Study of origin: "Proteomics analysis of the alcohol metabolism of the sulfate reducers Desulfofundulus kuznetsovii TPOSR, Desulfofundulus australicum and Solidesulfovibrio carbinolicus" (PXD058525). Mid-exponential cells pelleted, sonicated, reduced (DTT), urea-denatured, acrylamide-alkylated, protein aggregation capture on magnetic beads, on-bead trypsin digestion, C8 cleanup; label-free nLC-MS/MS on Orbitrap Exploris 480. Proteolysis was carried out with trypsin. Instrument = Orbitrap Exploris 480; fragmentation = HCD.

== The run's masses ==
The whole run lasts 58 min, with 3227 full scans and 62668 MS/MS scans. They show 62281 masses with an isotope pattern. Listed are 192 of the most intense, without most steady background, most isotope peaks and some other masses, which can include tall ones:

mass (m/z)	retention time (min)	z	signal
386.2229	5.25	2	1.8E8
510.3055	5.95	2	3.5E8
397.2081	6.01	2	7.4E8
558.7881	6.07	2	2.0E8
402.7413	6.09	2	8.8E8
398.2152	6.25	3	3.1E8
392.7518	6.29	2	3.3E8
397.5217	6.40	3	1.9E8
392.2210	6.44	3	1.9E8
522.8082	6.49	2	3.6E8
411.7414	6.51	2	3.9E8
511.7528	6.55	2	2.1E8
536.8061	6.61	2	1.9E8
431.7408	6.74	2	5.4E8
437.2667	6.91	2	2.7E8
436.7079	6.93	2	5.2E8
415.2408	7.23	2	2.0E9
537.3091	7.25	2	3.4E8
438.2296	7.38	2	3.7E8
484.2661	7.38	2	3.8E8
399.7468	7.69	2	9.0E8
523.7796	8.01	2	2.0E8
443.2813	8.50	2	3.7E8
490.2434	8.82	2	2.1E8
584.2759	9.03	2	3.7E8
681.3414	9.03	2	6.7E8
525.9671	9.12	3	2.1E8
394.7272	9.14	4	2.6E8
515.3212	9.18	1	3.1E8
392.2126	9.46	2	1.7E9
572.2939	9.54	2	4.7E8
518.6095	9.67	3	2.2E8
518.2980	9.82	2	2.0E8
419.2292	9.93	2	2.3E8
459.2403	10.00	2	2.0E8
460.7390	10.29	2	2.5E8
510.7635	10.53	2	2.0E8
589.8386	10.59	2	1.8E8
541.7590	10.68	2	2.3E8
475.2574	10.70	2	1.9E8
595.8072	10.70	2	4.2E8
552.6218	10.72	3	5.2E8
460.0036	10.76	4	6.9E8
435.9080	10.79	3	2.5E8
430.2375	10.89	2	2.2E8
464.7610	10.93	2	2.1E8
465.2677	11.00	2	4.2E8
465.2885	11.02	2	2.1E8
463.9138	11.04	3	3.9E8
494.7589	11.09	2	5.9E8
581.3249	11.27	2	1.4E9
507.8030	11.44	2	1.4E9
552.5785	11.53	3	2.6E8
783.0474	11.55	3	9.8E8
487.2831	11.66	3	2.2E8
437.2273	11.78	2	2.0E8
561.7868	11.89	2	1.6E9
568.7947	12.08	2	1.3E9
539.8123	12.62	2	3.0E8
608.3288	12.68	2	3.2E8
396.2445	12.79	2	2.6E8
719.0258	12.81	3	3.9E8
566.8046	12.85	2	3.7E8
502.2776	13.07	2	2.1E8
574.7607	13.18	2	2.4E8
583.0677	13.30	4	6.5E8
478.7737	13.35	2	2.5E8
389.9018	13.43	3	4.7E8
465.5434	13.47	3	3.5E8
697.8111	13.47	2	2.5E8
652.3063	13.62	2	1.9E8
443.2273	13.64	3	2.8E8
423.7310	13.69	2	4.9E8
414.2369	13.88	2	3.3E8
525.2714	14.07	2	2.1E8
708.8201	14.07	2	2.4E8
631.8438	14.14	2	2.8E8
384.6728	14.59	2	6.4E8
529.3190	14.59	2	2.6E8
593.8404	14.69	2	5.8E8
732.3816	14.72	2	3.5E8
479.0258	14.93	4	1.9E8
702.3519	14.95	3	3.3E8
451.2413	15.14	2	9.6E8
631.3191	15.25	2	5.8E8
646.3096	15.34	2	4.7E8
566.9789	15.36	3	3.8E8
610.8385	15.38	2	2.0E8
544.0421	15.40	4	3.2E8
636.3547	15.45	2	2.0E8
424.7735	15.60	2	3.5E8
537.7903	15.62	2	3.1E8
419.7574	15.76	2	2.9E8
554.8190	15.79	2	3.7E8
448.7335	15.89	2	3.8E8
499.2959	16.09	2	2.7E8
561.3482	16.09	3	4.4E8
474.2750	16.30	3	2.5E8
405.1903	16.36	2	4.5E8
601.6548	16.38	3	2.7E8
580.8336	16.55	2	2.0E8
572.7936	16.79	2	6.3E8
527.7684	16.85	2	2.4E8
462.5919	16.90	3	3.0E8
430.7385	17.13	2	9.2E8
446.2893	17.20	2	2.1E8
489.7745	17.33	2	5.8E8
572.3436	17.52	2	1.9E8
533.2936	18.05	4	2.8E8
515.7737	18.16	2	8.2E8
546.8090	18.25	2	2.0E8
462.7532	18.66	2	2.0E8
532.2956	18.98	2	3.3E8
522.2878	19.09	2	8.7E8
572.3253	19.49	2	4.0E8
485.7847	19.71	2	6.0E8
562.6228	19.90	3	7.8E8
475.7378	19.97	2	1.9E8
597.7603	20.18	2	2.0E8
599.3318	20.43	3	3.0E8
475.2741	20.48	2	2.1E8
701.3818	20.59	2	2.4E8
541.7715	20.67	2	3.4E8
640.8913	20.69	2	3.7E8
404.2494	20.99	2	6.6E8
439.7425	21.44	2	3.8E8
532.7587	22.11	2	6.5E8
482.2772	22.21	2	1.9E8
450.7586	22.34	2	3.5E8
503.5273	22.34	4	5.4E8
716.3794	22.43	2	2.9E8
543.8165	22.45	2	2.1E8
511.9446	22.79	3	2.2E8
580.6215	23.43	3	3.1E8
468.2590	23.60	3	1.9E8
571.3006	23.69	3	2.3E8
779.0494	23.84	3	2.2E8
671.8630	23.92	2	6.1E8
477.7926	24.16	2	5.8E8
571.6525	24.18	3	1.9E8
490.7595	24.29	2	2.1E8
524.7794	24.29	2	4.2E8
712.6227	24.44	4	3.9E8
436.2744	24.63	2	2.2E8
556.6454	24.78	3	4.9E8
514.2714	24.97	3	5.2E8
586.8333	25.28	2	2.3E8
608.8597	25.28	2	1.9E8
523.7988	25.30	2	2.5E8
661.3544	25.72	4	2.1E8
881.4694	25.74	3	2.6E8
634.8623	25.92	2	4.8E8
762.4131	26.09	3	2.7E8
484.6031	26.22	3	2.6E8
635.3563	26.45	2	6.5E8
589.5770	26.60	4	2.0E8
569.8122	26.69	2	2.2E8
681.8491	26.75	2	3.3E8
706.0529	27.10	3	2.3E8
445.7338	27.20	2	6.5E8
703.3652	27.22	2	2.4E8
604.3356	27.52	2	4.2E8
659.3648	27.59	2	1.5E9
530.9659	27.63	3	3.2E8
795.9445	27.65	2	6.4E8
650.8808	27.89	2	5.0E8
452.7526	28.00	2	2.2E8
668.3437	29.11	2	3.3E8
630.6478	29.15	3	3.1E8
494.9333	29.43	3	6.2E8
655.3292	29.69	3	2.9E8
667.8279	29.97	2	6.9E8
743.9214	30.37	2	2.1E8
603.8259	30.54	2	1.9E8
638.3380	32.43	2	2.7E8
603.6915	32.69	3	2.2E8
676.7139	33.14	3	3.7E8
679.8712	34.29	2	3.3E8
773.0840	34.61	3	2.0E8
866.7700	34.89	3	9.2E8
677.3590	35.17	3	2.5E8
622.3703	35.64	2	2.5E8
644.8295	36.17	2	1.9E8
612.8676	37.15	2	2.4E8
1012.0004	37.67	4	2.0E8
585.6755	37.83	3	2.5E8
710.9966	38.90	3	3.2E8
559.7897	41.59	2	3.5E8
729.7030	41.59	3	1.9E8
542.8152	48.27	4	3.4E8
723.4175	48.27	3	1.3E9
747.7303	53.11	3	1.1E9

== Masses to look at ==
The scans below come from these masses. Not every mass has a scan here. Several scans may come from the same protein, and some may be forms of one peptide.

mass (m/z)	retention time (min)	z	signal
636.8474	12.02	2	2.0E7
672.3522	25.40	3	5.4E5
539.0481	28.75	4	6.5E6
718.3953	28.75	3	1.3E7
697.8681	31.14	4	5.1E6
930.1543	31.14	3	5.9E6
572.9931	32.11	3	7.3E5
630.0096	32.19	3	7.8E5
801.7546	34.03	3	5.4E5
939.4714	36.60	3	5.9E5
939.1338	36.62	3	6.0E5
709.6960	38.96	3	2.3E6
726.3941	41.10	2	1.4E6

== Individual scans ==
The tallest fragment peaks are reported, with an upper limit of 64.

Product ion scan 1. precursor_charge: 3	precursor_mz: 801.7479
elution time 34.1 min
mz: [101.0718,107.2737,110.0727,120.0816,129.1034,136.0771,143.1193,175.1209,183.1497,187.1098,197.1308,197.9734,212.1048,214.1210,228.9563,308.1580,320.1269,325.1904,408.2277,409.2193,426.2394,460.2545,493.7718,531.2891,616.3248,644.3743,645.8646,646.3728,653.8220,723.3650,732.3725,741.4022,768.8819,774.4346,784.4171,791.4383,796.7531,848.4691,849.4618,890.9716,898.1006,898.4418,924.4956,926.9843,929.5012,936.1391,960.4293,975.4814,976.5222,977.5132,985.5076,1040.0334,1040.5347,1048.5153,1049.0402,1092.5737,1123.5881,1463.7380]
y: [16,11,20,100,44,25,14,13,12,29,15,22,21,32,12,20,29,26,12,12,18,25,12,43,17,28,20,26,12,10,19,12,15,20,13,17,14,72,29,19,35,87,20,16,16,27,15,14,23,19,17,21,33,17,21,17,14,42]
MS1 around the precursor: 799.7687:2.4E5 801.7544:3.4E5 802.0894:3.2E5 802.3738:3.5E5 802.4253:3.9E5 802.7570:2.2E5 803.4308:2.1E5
Candidates: {"NPLTIDSKAPAGDFQGFLAGEVR": "90%"}
From: Pyruvate:ferredoxin oxidoreductase (nifJ, A0A4P6HK05, Solidesulfovibrio carbinolicus)
Peak identities:
101.0718: imm Q
120.0816: imm F
175.1209: y1
212.1048: b2
308.1580: b3-NH3
320.1269: internal GDF
325.1904: b3
408.2277: b4-H2O
426.2394: b4
460.2545: y4
531.2891: y5
644.3743: y6
723.3650: b7-H2O
732.3725: y14^2+
774.4346: y7-NH3
791.4383: y7
848.4691: y8
976.5222: y9
1040.0334: y20^2+
1040.5347: y20^2+ 13C
1123.5881: y10
1463.7380: y14

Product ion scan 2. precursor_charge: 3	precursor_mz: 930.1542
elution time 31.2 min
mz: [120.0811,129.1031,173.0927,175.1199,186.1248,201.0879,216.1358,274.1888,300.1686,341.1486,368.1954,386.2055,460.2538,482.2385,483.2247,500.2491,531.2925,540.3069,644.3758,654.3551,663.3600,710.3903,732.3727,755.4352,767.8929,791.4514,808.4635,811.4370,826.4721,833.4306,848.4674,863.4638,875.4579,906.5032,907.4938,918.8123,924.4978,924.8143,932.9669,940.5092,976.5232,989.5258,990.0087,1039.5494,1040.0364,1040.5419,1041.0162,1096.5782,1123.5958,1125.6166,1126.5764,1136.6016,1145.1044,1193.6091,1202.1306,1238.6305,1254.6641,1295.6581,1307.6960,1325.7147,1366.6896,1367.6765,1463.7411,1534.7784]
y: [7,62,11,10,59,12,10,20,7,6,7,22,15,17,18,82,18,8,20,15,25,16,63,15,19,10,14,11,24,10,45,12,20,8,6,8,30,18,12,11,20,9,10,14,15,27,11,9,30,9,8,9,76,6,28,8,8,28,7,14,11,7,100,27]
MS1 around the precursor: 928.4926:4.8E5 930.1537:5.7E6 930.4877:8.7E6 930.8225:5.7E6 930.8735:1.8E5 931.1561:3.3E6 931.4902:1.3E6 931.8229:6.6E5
Relative to scan 1, this peptide measures about 385.22 Da heavier. Shared peaks include scan 1's y6, y7, y8, y9, y10, y14, y14^2+ and y20^2+.
Candidates: {"AEGKNPLTIDSKAPAGDFQGFLAGEVR": "99%"}
From: Pyruvate:ferredoxin oxidoreductase (nifJ, A0A4P6HK05, Solidesulfovibrio carbinolicus)
Peak identities:
120.0811: imm F
173.0927: a2
175.1199: y1
186.1248: internal GK
201.0879: b2
216.1358: internal SK
274.1888: y2
300.1686: internal GKN
341.1486: internal PAGD
368.1954: b4-H2O
386.2055: b4
460.2538: y4
482.2385: b5-H2O
483.2247: b5-NH3
500.2491: b5
531.2925: y5
540.3069: internal PLTID
644.3758: y6
654.3551: b13-H2O^2+
663.3600: b13^2+
710.3903: b7
732.3727: y14^2+
767.8929: y15^2+
791.4514: y7
811.4370: b8
833.4306: b17^2+
848.4674: y8
863.4638: y25^3+
875.4579: y17^2+
906.5032: b9-H2O
907.4938: b9-NH3
932.9669: y18^2+
976.5232: y9
1039.5494: b10
1040.0364: y20^2+
1040.5419: y20^2+ 13C
1096.5782: y21^2+
1123.5958: y10
1126.5764: b11
1136.6016: y22-NH3^2+
1145.1044: y22^2+
1193.6091: b24^2+
1202.1306: y23^2+
1238.6305: y11
1295.6581: y12
1307.6960: b13-H2O
1325.7147: b13
1366.6896: y13
1463.7411: y14
1534.7784: y15

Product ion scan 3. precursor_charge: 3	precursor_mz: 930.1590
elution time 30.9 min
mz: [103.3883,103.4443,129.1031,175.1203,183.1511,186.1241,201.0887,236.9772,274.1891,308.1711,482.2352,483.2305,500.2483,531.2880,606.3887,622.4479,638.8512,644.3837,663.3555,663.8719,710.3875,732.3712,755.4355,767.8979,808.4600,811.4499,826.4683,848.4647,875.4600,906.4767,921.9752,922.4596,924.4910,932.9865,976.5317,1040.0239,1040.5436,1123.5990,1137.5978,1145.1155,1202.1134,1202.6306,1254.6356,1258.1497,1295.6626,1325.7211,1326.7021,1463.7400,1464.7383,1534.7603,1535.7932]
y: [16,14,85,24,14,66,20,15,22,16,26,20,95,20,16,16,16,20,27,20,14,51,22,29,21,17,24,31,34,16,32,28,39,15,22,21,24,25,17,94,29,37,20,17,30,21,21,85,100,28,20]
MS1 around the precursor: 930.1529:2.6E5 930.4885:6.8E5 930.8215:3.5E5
The same precursor as scan 2 and at about the same time. Recurring here: scan 2's y14^2+, y15, y15^2+, y17^2+, y18^2+, y20^2+, y22^2+ and y23^2+.
Candidates: {"AEGKNPLTIDSKAPAGDFQGFLAGEVR": "90%"}
From: Pyruvate:ferredoxin oxidoreductase (nifJ, A0A4P6HK05, Solidesulfovibrio carbinolicus)
Peak identities:
175.1203: y1
186.1241: internal GK
201.0887: b2
274.1891: y2
482.2352: b5-H2O
483.2305: b5-NH3
500.2483: b5
531.2880: y5
644.3837: y6
663.3555: b13^2+
710.3875: b7
732.3712: y14^2+
767.8979: y15^2+
811.4499: b8
848.4647: y8
875.4600: y17^2+
906.4767: y26^3+
924.4910: prec-NH3^3+
932.9865: y18^2+
976.5317: y9
1040.0239: y20^2+
1123.5990: y10
1145.1155: y22^2+
1202.1134: y23^2+
1258.1497: b25^2+
1295.6626: y12
1325.7211: b13
1463.7400: y14
1464.7383: y14 13C
1534.7603: y15

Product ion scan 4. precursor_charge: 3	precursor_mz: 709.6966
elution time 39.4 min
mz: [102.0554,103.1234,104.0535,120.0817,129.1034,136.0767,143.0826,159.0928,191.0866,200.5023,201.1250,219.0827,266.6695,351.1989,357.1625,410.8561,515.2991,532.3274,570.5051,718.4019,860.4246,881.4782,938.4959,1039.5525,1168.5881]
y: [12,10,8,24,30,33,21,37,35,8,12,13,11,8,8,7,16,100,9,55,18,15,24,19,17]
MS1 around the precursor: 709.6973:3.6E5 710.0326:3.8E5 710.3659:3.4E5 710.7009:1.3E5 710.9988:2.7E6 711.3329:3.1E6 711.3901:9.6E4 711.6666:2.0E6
Candidates: {"SMEEAKLAVETGYWPLFR": "90%"}
From: Pyruvate:ferredoxin oxidoreductase (nifJ, A0A4P6HK05, Solidesulfovibrio carbinolicus)
Peak identities:
102.0554: imm E
104.0535: imm M
120.0817: imm F
136.0767: imm Y
159.0928: imm W
191.0866: a2
219.0827: b2
266.6695: y4^2+
351.1989: y5-NH3^2+
515.2991: y4-NH3
532.3274: y4
718.4019: y5
860.4246: b8
881.4782: y6
938.4959: y7
1039.5525: y8
1168.5881: y9

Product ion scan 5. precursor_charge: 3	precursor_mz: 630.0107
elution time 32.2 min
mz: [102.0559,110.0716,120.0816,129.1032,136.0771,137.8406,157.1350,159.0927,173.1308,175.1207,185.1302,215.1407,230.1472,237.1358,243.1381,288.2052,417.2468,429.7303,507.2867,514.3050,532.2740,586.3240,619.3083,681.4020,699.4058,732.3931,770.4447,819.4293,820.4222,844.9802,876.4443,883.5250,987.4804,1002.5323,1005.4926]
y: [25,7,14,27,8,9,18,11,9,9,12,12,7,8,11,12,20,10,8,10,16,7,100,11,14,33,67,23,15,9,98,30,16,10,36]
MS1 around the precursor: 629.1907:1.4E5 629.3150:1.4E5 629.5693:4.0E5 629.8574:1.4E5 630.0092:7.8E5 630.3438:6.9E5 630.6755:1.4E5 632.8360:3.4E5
Candidates: {"LADKVTAALEGSLSDELR": "99%"}
From: Pyruvate:ferredoxin oxidoreductase (nifJ, A0A4P6HK05, Solidesulfovibrio carbinolicus)
Peak identities:
102.0559: imm E
157.1350: a2
175.1207: y1
185.1302: b2
288.2052: y2
417.2468: y3
429.7303: y8-H2O^2+
532.2740: y4
619.3083: y5
681.4020: b7-H2O
699.4058: b7
732.3931: y6
770.4447: b8
819.4293: y7
876.4443: y8
883.5250: b9
987.4804: y9-H2O
1005.4926: y9

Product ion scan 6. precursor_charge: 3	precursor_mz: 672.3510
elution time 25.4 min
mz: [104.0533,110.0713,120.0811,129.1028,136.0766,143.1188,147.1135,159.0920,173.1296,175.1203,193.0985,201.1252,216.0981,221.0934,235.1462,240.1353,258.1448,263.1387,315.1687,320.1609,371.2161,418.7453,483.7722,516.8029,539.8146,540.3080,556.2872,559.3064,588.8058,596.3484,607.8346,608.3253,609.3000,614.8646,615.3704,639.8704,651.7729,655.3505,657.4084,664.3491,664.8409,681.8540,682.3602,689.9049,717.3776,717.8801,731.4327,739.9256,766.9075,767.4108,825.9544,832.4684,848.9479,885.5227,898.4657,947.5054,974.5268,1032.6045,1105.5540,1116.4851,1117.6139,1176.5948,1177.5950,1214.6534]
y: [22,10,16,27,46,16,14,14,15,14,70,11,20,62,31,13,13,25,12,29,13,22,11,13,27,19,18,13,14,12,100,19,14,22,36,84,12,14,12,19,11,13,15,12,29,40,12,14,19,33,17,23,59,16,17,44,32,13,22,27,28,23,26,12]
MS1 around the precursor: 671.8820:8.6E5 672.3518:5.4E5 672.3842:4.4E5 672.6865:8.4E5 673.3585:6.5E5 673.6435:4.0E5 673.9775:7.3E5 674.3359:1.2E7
Candidates: {"GYVYVASVAMGADKNQTLK": "99%"}
From: Pyruvate:ferredoxin oxidoreductase (nifJ, A0A4P6HK05, Solidesulfovibrio carbinolicus)
Peak identities:
104.0533: imm M
129.1028: y1-H2O
136.0766: imm Y
147.1135: y1
193.0985: a2
221.0934: b2
240.1353: internal VAS-H2O
258.1448: internal VAS
315.1687: internal ADK
320.1609: b3
588.8058: y11^2+
681.8540: y13^2+
682.3602: y13^2+ 13C
717.3776: y14^2+
717.8801: y14^2+ 13C
731.4327: y6
766.9075: y15^2+
767.4108: y15^2+ 13C
974.5268: y9
1105.5540: y10
1176.5948: y11
1177.5950: y11 13C

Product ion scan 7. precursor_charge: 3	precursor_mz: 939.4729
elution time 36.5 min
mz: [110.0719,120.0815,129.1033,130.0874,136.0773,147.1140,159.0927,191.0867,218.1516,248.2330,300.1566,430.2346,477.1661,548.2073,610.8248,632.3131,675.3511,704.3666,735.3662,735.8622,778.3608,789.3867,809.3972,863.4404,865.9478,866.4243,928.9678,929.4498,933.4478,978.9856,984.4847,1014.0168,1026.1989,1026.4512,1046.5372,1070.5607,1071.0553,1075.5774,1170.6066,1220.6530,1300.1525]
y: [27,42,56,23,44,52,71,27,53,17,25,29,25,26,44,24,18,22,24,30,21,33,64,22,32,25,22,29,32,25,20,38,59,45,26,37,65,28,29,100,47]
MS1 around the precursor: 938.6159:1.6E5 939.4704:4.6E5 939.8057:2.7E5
Candidates: {"SMEEAKLAVETGYWPLFRYNPDAK picked at isotope +1": "90%"}
From: Pyruvate:ferredoxin oxidoreductase (nifJ, A0A4P6HK05, Solidesulfovibrio carbinolicus)
Peak identities:
120.0815: imm F
129.1033: y1-H2O
130.0874: y1-NH3
136.0773: imm Y
147.1140: y1
159.0927: imm W
191.0867: a2
218.1516: y2
300.1566: internal AVE
430.2346: y4
477.1661: b4
548.2073: b5
610.8248: y10^2+
789.3867: b7
863.4404: y7
928.9678: y15^2+
933.4478: prec-NH3^3+
1014.0168: y17^2+
1046.5372: b18-NH3^2+
1070.5607: y18^2+
1071.0553: y18^2+ 13C
1220.6530: y10

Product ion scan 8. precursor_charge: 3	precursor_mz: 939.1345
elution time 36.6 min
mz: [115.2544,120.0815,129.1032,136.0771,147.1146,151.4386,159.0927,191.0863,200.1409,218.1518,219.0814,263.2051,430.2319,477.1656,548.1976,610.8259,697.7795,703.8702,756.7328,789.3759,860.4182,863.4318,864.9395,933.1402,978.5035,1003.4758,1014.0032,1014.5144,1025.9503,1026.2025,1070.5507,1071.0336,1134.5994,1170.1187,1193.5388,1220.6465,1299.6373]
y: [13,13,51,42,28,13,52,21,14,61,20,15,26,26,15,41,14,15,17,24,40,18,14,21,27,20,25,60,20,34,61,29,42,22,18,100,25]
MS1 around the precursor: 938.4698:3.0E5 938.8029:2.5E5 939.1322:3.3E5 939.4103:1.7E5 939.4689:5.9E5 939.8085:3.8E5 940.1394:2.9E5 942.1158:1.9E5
Compared with scan 4, this peptide measures about 688.31 Da heavier. Recurring here: that scan's b2 and b8. Moved by the same mass, divided by the ion's charge: that scan's y4 to 1220.6465 (y10 here), y4^2+ to 610.8259 (y10^2+ here).
Candidates: {"SMEEAKLAVETGYWPLFRYNPDAK": "99%"}
From: Pyruvate:ferredoxin oxidoreductase (nifJ, A0A4P6HK05, Solidesulfovibrio carbinolicus)
Peak identities:
120.0815: imm F
129.1032: y1-H2O
136.0771: imm Y
147.1146: y1
159.0927: imm W
191.0863: a2
200.1409: y2-H2O
218.1518: y2
219.0814: b2
430.2319: y4
477.1656: b4
548.1976: b5
610.8259: y10^2+
703.8702: y11^2+
789.3759: b7
860.4182: b8
863.4318: y7
933.1402: prec-H2O^3+
978.5035: y16^2+
1014.0032: y17^2+
1070.5507: y18^2+
1134.5994: y19^2+
1170.1187: y20^2+
1220.6465: y10
1299.6373: b22^2+

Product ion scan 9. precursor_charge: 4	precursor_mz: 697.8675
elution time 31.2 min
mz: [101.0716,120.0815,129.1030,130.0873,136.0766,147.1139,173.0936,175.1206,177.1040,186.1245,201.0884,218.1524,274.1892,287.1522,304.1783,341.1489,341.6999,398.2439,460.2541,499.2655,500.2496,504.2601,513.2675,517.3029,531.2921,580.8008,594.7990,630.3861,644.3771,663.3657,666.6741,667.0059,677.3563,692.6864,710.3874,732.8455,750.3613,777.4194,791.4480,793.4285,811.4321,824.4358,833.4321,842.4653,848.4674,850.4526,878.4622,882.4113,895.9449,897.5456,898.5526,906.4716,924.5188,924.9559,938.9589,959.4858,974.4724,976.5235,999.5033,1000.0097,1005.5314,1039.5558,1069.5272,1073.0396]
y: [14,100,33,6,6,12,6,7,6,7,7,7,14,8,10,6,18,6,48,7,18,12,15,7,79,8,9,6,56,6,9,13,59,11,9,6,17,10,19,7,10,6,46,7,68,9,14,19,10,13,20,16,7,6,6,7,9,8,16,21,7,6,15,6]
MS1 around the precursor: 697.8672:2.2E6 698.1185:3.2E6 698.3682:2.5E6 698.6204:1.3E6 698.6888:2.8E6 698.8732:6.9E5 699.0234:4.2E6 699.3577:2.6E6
Same neutral mass as scan 2, in a different charge state and at about the same time. Shared peaks include that scan's y1, y2, y4, y5, y6, y7, y8 and y9.
Candidates: {"AEGKNPLTIDSKAPAGDFQGFLAGEVR": "99%"}
From: Pyruvate:ferredoxin oxidoreductase (nifJ, A0A4P6HK05, Solidesulfovibrio carbinolicus)
Peak identities:
101.0716: imm Q
120.0815: imm F
173.0936: a2
175.1206: y1
186.1245: internal GK
201.0884: b2
274.1892: y2
341.1489: internal PAGD
460.2541: y4
500.2496: b5
531.2921: y5
644.3771: y6
663.3657: b13^2+
666.6741: b20^3+
667.0059: b20^3+ 13C
710.3874: b7
791.4480: y7
793.4285: b8-H2O
811.4321: b8
833.4321: b17^2+
848.4674: y8
906.4716: y26^3+
924.5188: b9
976.5235: y9
999.5033: b20^2+
1000.0097: b20^2+ 13C
1039.5558: b10
1073.0396: b21^2+
Another precursor seems to contribute: FRPYADKFYEM(ox)LGELAK, charge 3, m/z 698.69; its peaks: y1 147.1139, y2 218.1524, b2 304.1783, y5 517.3029, y6 630.3861, b6 750.3613, y7 777.4194, b7 878.4622, y9 1069.5272

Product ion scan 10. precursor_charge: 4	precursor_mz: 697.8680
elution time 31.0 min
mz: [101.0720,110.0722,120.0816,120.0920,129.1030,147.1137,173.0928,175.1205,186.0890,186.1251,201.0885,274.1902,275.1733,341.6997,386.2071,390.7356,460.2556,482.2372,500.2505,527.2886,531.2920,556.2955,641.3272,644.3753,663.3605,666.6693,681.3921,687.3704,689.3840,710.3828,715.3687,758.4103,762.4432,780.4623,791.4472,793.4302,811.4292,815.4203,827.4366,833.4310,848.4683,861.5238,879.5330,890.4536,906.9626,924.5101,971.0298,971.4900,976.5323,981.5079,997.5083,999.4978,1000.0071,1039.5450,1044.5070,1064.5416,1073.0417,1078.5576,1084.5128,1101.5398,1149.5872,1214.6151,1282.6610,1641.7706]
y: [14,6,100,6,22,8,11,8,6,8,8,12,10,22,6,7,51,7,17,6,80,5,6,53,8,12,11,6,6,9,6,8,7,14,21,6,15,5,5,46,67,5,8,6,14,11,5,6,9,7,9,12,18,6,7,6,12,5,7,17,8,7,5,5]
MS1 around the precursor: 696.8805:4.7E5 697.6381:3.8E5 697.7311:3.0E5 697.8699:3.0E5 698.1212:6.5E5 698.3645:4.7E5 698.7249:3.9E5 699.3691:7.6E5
Same precursor as scan 9 and at about the same time. The peaks in common include that scan's y1, y2, y4, y5, y6, y7, y8 and y9.
Candidates: {"AEGKNPLTIDSKAPAGDFQGFLAGEVR": "99%"}
From: Pyruvate:ferredoxin oxidoreductase (nifJ, A0A4P6HK05, Solidesulfovibrio carbinolicus)
Peak identities:
101.0720: imm Q
120.0816: imm F
173.0928: a2
175.1205: y1
186.0890: internal QG
186.1251: internal GK
201.0885: b2
274.1902: y2
386.2071: b4
460.2556: y4
482.2372: b5-H2O
500.2505: b5
531.2920: y5
644.3753: y6
663.3605: b13^2+
666.6693: b20^3+
710.3828: b7
791.4472: y7
793.4302: b8-H2O
811.4292: b8
833.4310: b17^2+
848.4683: y8
906.9626: b18^2+
924.5101: b9
976.5323: y9
999.4978: b20^2+
1000.0071: b20^2+ 13C
1039.5450: b10
1064.5416: b21-NH3^2+
1073.0417: b21^2+

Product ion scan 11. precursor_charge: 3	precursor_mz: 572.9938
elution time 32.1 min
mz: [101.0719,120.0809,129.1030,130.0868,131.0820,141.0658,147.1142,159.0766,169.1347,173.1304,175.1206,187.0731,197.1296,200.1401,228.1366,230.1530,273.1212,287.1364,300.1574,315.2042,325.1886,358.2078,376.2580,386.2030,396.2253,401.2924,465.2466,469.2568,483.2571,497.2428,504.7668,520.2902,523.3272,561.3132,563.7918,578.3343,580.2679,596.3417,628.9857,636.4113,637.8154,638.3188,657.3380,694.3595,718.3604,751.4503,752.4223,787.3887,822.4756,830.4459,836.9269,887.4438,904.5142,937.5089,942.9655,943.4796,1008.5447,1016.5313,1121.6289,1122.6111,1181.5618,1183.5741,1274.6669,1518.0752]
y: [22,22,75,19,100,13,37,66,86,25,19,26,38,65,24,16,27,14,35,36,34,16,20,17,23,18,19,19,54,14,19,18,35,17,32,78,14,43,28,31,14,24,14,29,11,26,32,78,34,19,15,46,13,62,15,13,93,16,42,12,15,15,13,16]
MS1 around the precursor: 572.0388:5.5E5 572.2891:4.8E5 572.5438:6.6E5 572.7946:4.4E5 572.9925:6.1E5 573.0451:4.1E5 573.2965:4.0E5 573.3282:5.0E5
Candidates: {"PVQASILADADLFTKK": "99%"}
From: Pyruvate:ferredoxin oxidoreductase (nifJ, A0A4P6HK05, Solidesulfovibrio carbinolicus)
Peak identities:
101.0719: imm Q
120.0809: imm F
129.1030: y1-H2O
130.0868: y1-NH3
131.0820: internal AS-CO
141.0658: internal AS-H2O
147.1142: y1
159.0766: internal AS
169.1347: a2
187.0731: internal AD
197.1296: b2
200.1401: internal VQ-CO
228.1366: internal VQ
230.1530: internal TK
287.1364: internal QAS
300.1574: internal LAD
325.1886: b3
376.2580: y3
386.2030: internal VQAS
396.2253: b4
465.2466: b5-H2O
469.2568: y8^2+
483.2571: b5
504.7668: y9^2+
523.3272: y4
561.3132: y10^2+
578.3343: b6-H2O
596.3417: b6
636.4113: y5
751.4503: y6
752.4223: y14-NH3^2+
822.4756: y7
937.5089: y8
1008.5447: y9
1121.6289: y10

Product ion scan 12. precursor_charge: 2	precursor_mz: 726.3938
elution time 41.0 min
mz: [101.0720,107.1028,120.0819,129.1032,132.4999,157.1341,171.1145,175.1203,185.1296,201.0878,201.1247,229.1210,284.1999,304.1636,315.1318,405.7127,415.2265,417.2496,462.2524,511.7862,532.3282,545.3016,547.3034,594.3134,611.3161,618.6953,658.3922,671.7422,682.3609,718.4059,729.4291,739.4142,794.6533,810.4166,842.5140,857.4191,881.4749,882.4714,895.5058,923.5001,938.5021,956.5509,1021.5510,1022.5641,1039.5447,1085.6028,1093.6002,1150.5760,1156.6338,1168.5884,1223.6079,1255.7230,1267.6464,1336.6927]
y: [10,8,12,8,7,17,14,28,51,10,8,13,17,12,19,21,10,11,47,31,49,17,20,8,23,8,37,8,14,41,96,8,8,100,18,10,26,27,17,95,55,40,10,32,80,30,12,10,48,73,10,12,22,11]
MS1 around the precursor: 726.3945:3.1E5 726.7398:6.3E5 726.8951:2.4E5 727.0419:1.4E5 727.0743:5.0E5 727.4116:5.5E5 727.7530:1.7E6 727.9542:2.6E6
Relative to scan 4, the neutral mass is about 675.29 Da lighter. Shared peaks include that scan's y4, y5, y6, y7, y8 and y9. Shifted by that mass: scan 4's b8 to 185.1296 (b2 here).
Candidates: {"LAVETGYWPLFR": "98%"}
From: Pyruvate:ferredoxin oxidoreductase (nifJ, A0A4P6HK05, Solidesulfovibrio carbinolicus)
Peak identities:
120.0819: imm F
157.1341: a2
175.1203: y1
185.1296: b2
284.1999: b3
532.3282: y4
718.4059: y5
881.4749: y6
882.4714: y6 13C
938.5021: y7
1039.5447: y8
1150.5760: y9-H2O
1168.5884: y9
1267.6464: y10
Another precursor seems to contribute: RPEIDAQLVAENIALQLER, charge 3, m/z 726.74; its peaks: y2 304.1636, y3 417.2496, b5 611.3161, y5 658.3922, b6 682.3609, y6 729.4291, b7 810.4166, y7 842.5140, b8 923.5001, y9 1085.6028, y10 1156.6338, b12 1336.6927

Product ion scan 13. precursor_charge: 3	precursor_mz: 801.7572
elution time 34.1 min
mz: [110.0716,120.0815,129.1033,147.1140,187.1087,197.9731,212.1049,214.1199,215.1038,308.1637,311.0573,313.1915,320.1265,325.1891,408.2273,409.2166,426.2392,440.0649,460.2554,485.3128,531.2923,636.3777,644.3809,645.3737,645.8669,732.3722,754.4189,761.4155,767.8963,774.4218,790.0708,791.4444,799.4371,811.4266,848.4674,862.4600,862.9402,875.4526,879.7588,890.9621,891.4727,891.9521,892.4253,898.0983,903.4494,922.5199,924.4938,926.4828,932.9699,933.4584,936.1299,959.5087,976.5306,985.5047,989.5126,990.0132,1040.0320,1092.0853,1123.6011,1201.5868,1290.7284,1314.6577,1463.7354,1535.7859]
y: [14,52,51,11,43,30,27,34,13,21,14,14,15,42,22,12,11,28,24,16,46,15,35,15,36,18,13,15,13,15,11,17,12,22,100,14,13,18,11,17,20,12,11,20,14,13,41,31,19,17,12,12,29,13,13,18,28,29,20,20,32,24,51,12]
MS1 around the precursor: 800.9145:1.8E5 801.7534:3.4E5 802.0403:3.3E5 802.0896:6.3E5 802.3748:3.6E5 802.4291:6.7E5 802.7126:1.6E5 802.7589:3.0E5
The same precursor as scan 1 and at about the same time. Shared peaks include scan 1's y6, y7, y8, y9, y10, y14, y14^2+ and y20^2+.
Candidates: {"NPLTIDSKAPAGDFQGFLAGEVR": "99%"}
From: Pyruvate:ferredoxin oxidoreductase (nifJ, A0A4P6HK05, Solidesulfovibrio carbinolicus)
Peak identities:
120.0815: imm F
212.1049: b2
308.1637: b3-NH3
320.1265: internal GDF
325.1891: b3
408.2273: b4-H2O
409.2166: b4-NH3
426.2392: b4
460.2554: y4
531.2923: y5
644.3809: y6
732.3722: y14^2+
767.8963: y15^2+
774.4218: y7-NH3
791.4444: y7
848.4674: y8
875.4526: y17^2+
932.9699: y18^2+
959.5087: y9-NH3
976.5306: y9
989.5126: y19^2+
990.0132: y19^2+ 13C
1040.0320: y20^2+
1123.6011: y10
1463.7354: y14

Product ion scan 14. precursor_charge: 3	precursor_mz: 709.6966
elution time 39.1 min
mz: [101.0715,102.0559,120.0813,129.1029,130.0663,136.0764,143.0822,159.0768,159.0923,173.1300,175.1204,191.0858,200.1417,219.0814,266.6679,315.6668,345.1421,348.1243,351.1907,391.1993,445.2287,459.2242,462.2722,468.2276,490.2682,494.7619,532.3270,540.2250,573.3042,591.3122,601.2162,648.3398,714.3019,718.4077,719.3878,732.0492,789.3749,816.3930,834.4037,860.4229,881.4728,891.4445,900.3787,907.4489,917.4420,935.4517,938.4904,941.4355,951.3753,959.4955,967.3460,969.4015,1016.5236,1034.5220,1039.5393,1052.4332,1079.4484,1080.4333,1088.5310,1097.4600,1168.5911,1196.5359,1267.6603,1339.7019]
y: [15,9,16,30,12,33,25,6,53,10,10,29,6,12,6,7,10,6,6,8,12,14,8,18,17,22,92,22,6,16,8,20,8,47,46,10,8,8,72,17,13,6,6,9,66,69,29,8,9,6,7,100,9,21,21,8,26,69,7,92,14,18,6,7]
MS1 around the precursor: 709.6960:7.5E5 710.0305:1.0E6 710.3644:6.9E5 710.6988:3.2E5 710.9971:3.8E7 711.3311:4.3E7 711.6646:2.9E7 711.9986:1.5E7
The same precursor as scan 4 and at about the same time. Shared peaks include scan 4's b8, y4, y4^2+, y5, y6, y7, y8 and y9.
Candidates: {"SMEEAKLAVETGYWPLFR": "99%"}
From: Pyruvate:ferredoxin oxidoreductase (nifJ, A0A4P6HK05, Solidesulfovibrio carbinolicus)
Peak identities:
102.0559: imm E
120.0813: imm F
136.0764: imm Y
159.0923: imm W
175.1204: y1
191.0858: a2
219.0814: b2
266.6679: y4^2+
348.1243: b3
351.1907: y5-NH3^2+
532.3270: y4
718.4077: y5
789.3749: b7
860.4229: b8
881.4728: y6
938.4904: y7
959.4955: b9
1039.5393: y8
1088.5310: b10
1168.5911: y9
1267.6603: y10

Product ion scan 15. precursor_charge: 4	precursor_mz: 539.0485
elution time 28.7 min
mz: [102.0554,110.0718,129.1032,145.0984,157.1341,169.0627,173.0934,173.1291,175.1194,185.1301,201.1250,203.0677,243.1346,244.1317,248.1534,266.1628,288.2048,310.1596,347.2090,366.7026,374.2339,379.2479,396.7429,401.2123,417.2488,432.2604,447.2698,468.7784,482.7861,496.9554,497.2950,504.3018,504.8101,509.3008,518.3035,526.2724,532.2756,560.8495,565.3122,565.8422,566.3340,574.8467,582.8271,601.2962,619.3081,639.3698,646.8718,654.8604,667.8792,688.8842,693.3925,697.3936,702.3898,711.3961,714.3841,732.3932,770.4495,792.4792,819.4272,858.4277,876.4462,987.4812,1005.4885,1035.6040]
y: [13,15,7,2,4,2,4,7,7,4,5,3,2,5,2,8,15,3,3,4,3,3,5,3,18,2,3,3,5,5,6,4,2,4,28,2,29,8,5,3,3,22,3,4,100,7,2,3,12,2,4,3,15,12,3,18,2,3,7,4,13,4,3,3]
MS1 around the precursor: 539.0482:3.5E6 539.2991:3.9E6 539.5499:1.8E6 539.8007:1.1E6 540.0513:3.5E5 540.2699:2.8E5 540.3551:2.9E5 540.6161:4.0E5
Relative to scan 5, the neutral mass is about 265.15 Da heavier. The peaks in common include scan 5's y2, y3, y4, y5, y6, y7, y8 and y9. Shifted by that mass: scan 5's b8 to 1035.6040 (b10 here).
Candidates: {"HKLADKVTAALEGSLSDELR": "99%"}
From: Pyruvate:ferredoxin oxidoreductase (nifJ, A0A4P6HK05, Solidesulfovibrio carbinolicus)
Peak identities:
102.0554: imm E
110.0718: imm H
145.0984: internal TA-CO
157.1341: internal LA-CO
173.0934: internal TA
173.1291: internal VT-CO
175.1194: y1
185.1301: internal LA
201.1250: internal VT
203.0677: internal SD
243.1346: internal LE
244.1317: internal DK
248.1534: b2-H2O
266.1628: b2
288.2048: y2
310.1596: y5^2+
347.2090: b6^2+
366.7026: y6^2+
379.2479: b3
396.7429: b7^2+
401.2123: y7-H2O^2+
417.2488: y3
447.2698: b8^2+
482.7861: b9^2+
509.3008: b10-H2O^2+
518.3035: b10^2+
532.2756: y4
565.3122: b5
565.8422: b11-H2O^2+
566.3340: b11-NH3^2+
574.8467: b11^2+
601.2962: y5-H2O
619.3081: y5
639.3698: b12^2+
667.8792: b13^2+
702.3898: b14-H2O^2+
711.3961: b14^2+
714.3841: y6-H2O
732.3932: y6
792.4792: b7
819.4272: y7
876.4462: y8
987.4812: y9-H2O
1005.4885: y9
1035.6040: b10

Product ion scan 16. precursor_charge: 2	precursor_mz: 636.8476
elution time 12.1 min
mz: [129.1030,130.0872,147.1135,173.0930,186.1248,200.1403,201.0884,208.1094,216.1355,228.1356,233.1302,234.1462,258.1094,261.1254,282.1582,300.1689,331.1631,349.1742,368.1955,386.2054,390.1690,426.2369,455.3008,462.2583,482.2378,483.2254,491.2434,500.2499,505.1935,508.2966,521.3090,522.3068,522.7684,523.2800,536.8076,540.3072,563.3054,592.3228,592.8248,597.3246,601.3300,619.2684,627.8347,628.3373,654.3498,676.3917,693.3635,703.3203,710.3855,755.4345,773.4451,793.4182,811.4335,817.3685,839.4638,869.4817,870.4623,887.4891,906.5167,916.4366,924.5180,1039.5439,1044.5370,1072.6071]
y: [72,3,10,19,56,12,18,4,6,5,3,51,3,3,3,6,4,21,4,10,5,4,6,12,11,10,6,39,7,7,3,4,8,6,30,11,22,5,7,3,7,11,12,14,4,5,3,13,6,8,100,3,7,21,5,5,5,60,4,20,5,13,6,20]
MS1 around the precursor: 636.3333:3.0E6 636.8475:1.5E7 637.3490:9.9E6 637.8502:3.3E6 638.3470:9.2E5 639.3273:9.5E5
Compared with scan 2, this peptide measures about 1515.76 Da lighter. Recurring here: scan 2's b2, b4, b5, b7, b8 and b10.
Candidates: {"AEGKNPLTIDSK": "99%"}
From: Pyruvate:ferredoxin oxidoreductase (nifJ, A0A4P6HK05, Solidesulfovibrio carbinolicus)
Peak identities:
129.1030: y1-H2O
130.0872: y1-NH3
147.1135: y1
173.0930: a2
186.1248: internal GK
201.0884: b2
216.1355: y2-H2O
234.1462: y2
258.1094: b3
300.1689: internal GKN
331.1631: y3-H2O
349.1742: y3
368.1955: b4-H2O
386.2054: b4
426.2369: internal NPLT
462.2583: y4
482.2378: b5-H2O
483.2254: b5-NH3
500.2499: b5
508.2966: y9^2+
536.8076: y10^2+
540.3072: internal PLTID
563.3054: y5
592.3228: y11-H2O^2+
592.8248: y11-H2O^2+ 13C
601.3300: y11^2+
628.3373: prec-NH3^2+
676.3917: y6
693.3635: b7-NH3
710.3855: b7
755.4345: y7-H2O
773.4451: y7
793.4182: b8-H2O
811.4335: b8
869.4817: y8-H2O
870.4623: y8-NH3
887.4891: y8
906.5167: b9-H2O
924.5180: b9
1039.5439: b10
1072.6071: y10

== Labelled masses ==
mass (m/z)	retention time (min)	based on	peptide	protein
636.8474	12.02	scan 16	AEGKNPLTIDSK	nifJ
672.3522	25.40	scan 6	GYVYVASVAMGADKNQTLK	nifJ
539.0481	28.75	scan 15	HKLADKVTAALEGSLSDELR	nifJ
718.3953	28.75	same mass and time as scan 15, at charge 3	HKLADKVTAALEGSLSDELR	nifJ
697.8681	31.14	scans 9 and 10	AEGKNPLTIDSKAPAGDFQGFLAGEVR	nifJ
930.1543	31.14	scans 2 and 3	AEGKNPLTIDSKAPAGDFQGFLAGEVR	nifJ
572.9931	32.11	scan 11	PVQASILADADLFTKK	nifJ
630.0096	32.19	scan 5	LADKVTAALEGSLSDELR	nifJ
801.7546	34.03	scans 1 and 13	NPLTIDSKAPAGDFQGFLAGEVR	nifJ
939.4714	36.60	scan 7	SMEEAKLAVETGYWPLFRYNPDAK picked at isotope +1	nifJ
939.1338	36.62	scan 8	SMEEAKLAVETGYWPLFRYNPDAK	nifJ
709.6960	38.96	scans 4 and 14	SMEEAKLAVETGYWPLFR	nifJ
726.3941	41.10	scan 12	LAVETGYWPLFR	nifJ

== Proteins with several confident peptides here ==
- Scans 1, 2, 3, 4, 5, 6, 7, 8, 9, 10, 11, 12, 13, 14, 15 and 16: 10 peptides of Pyruvate:ferredoxin oxidoreductase (nifJ, A0A4P6HK05, Solidesulfovibrio carbinolicus). These scans cover residues 888-907, 939-954, 1032-1050 and 1082-1132 of its 1213 residues.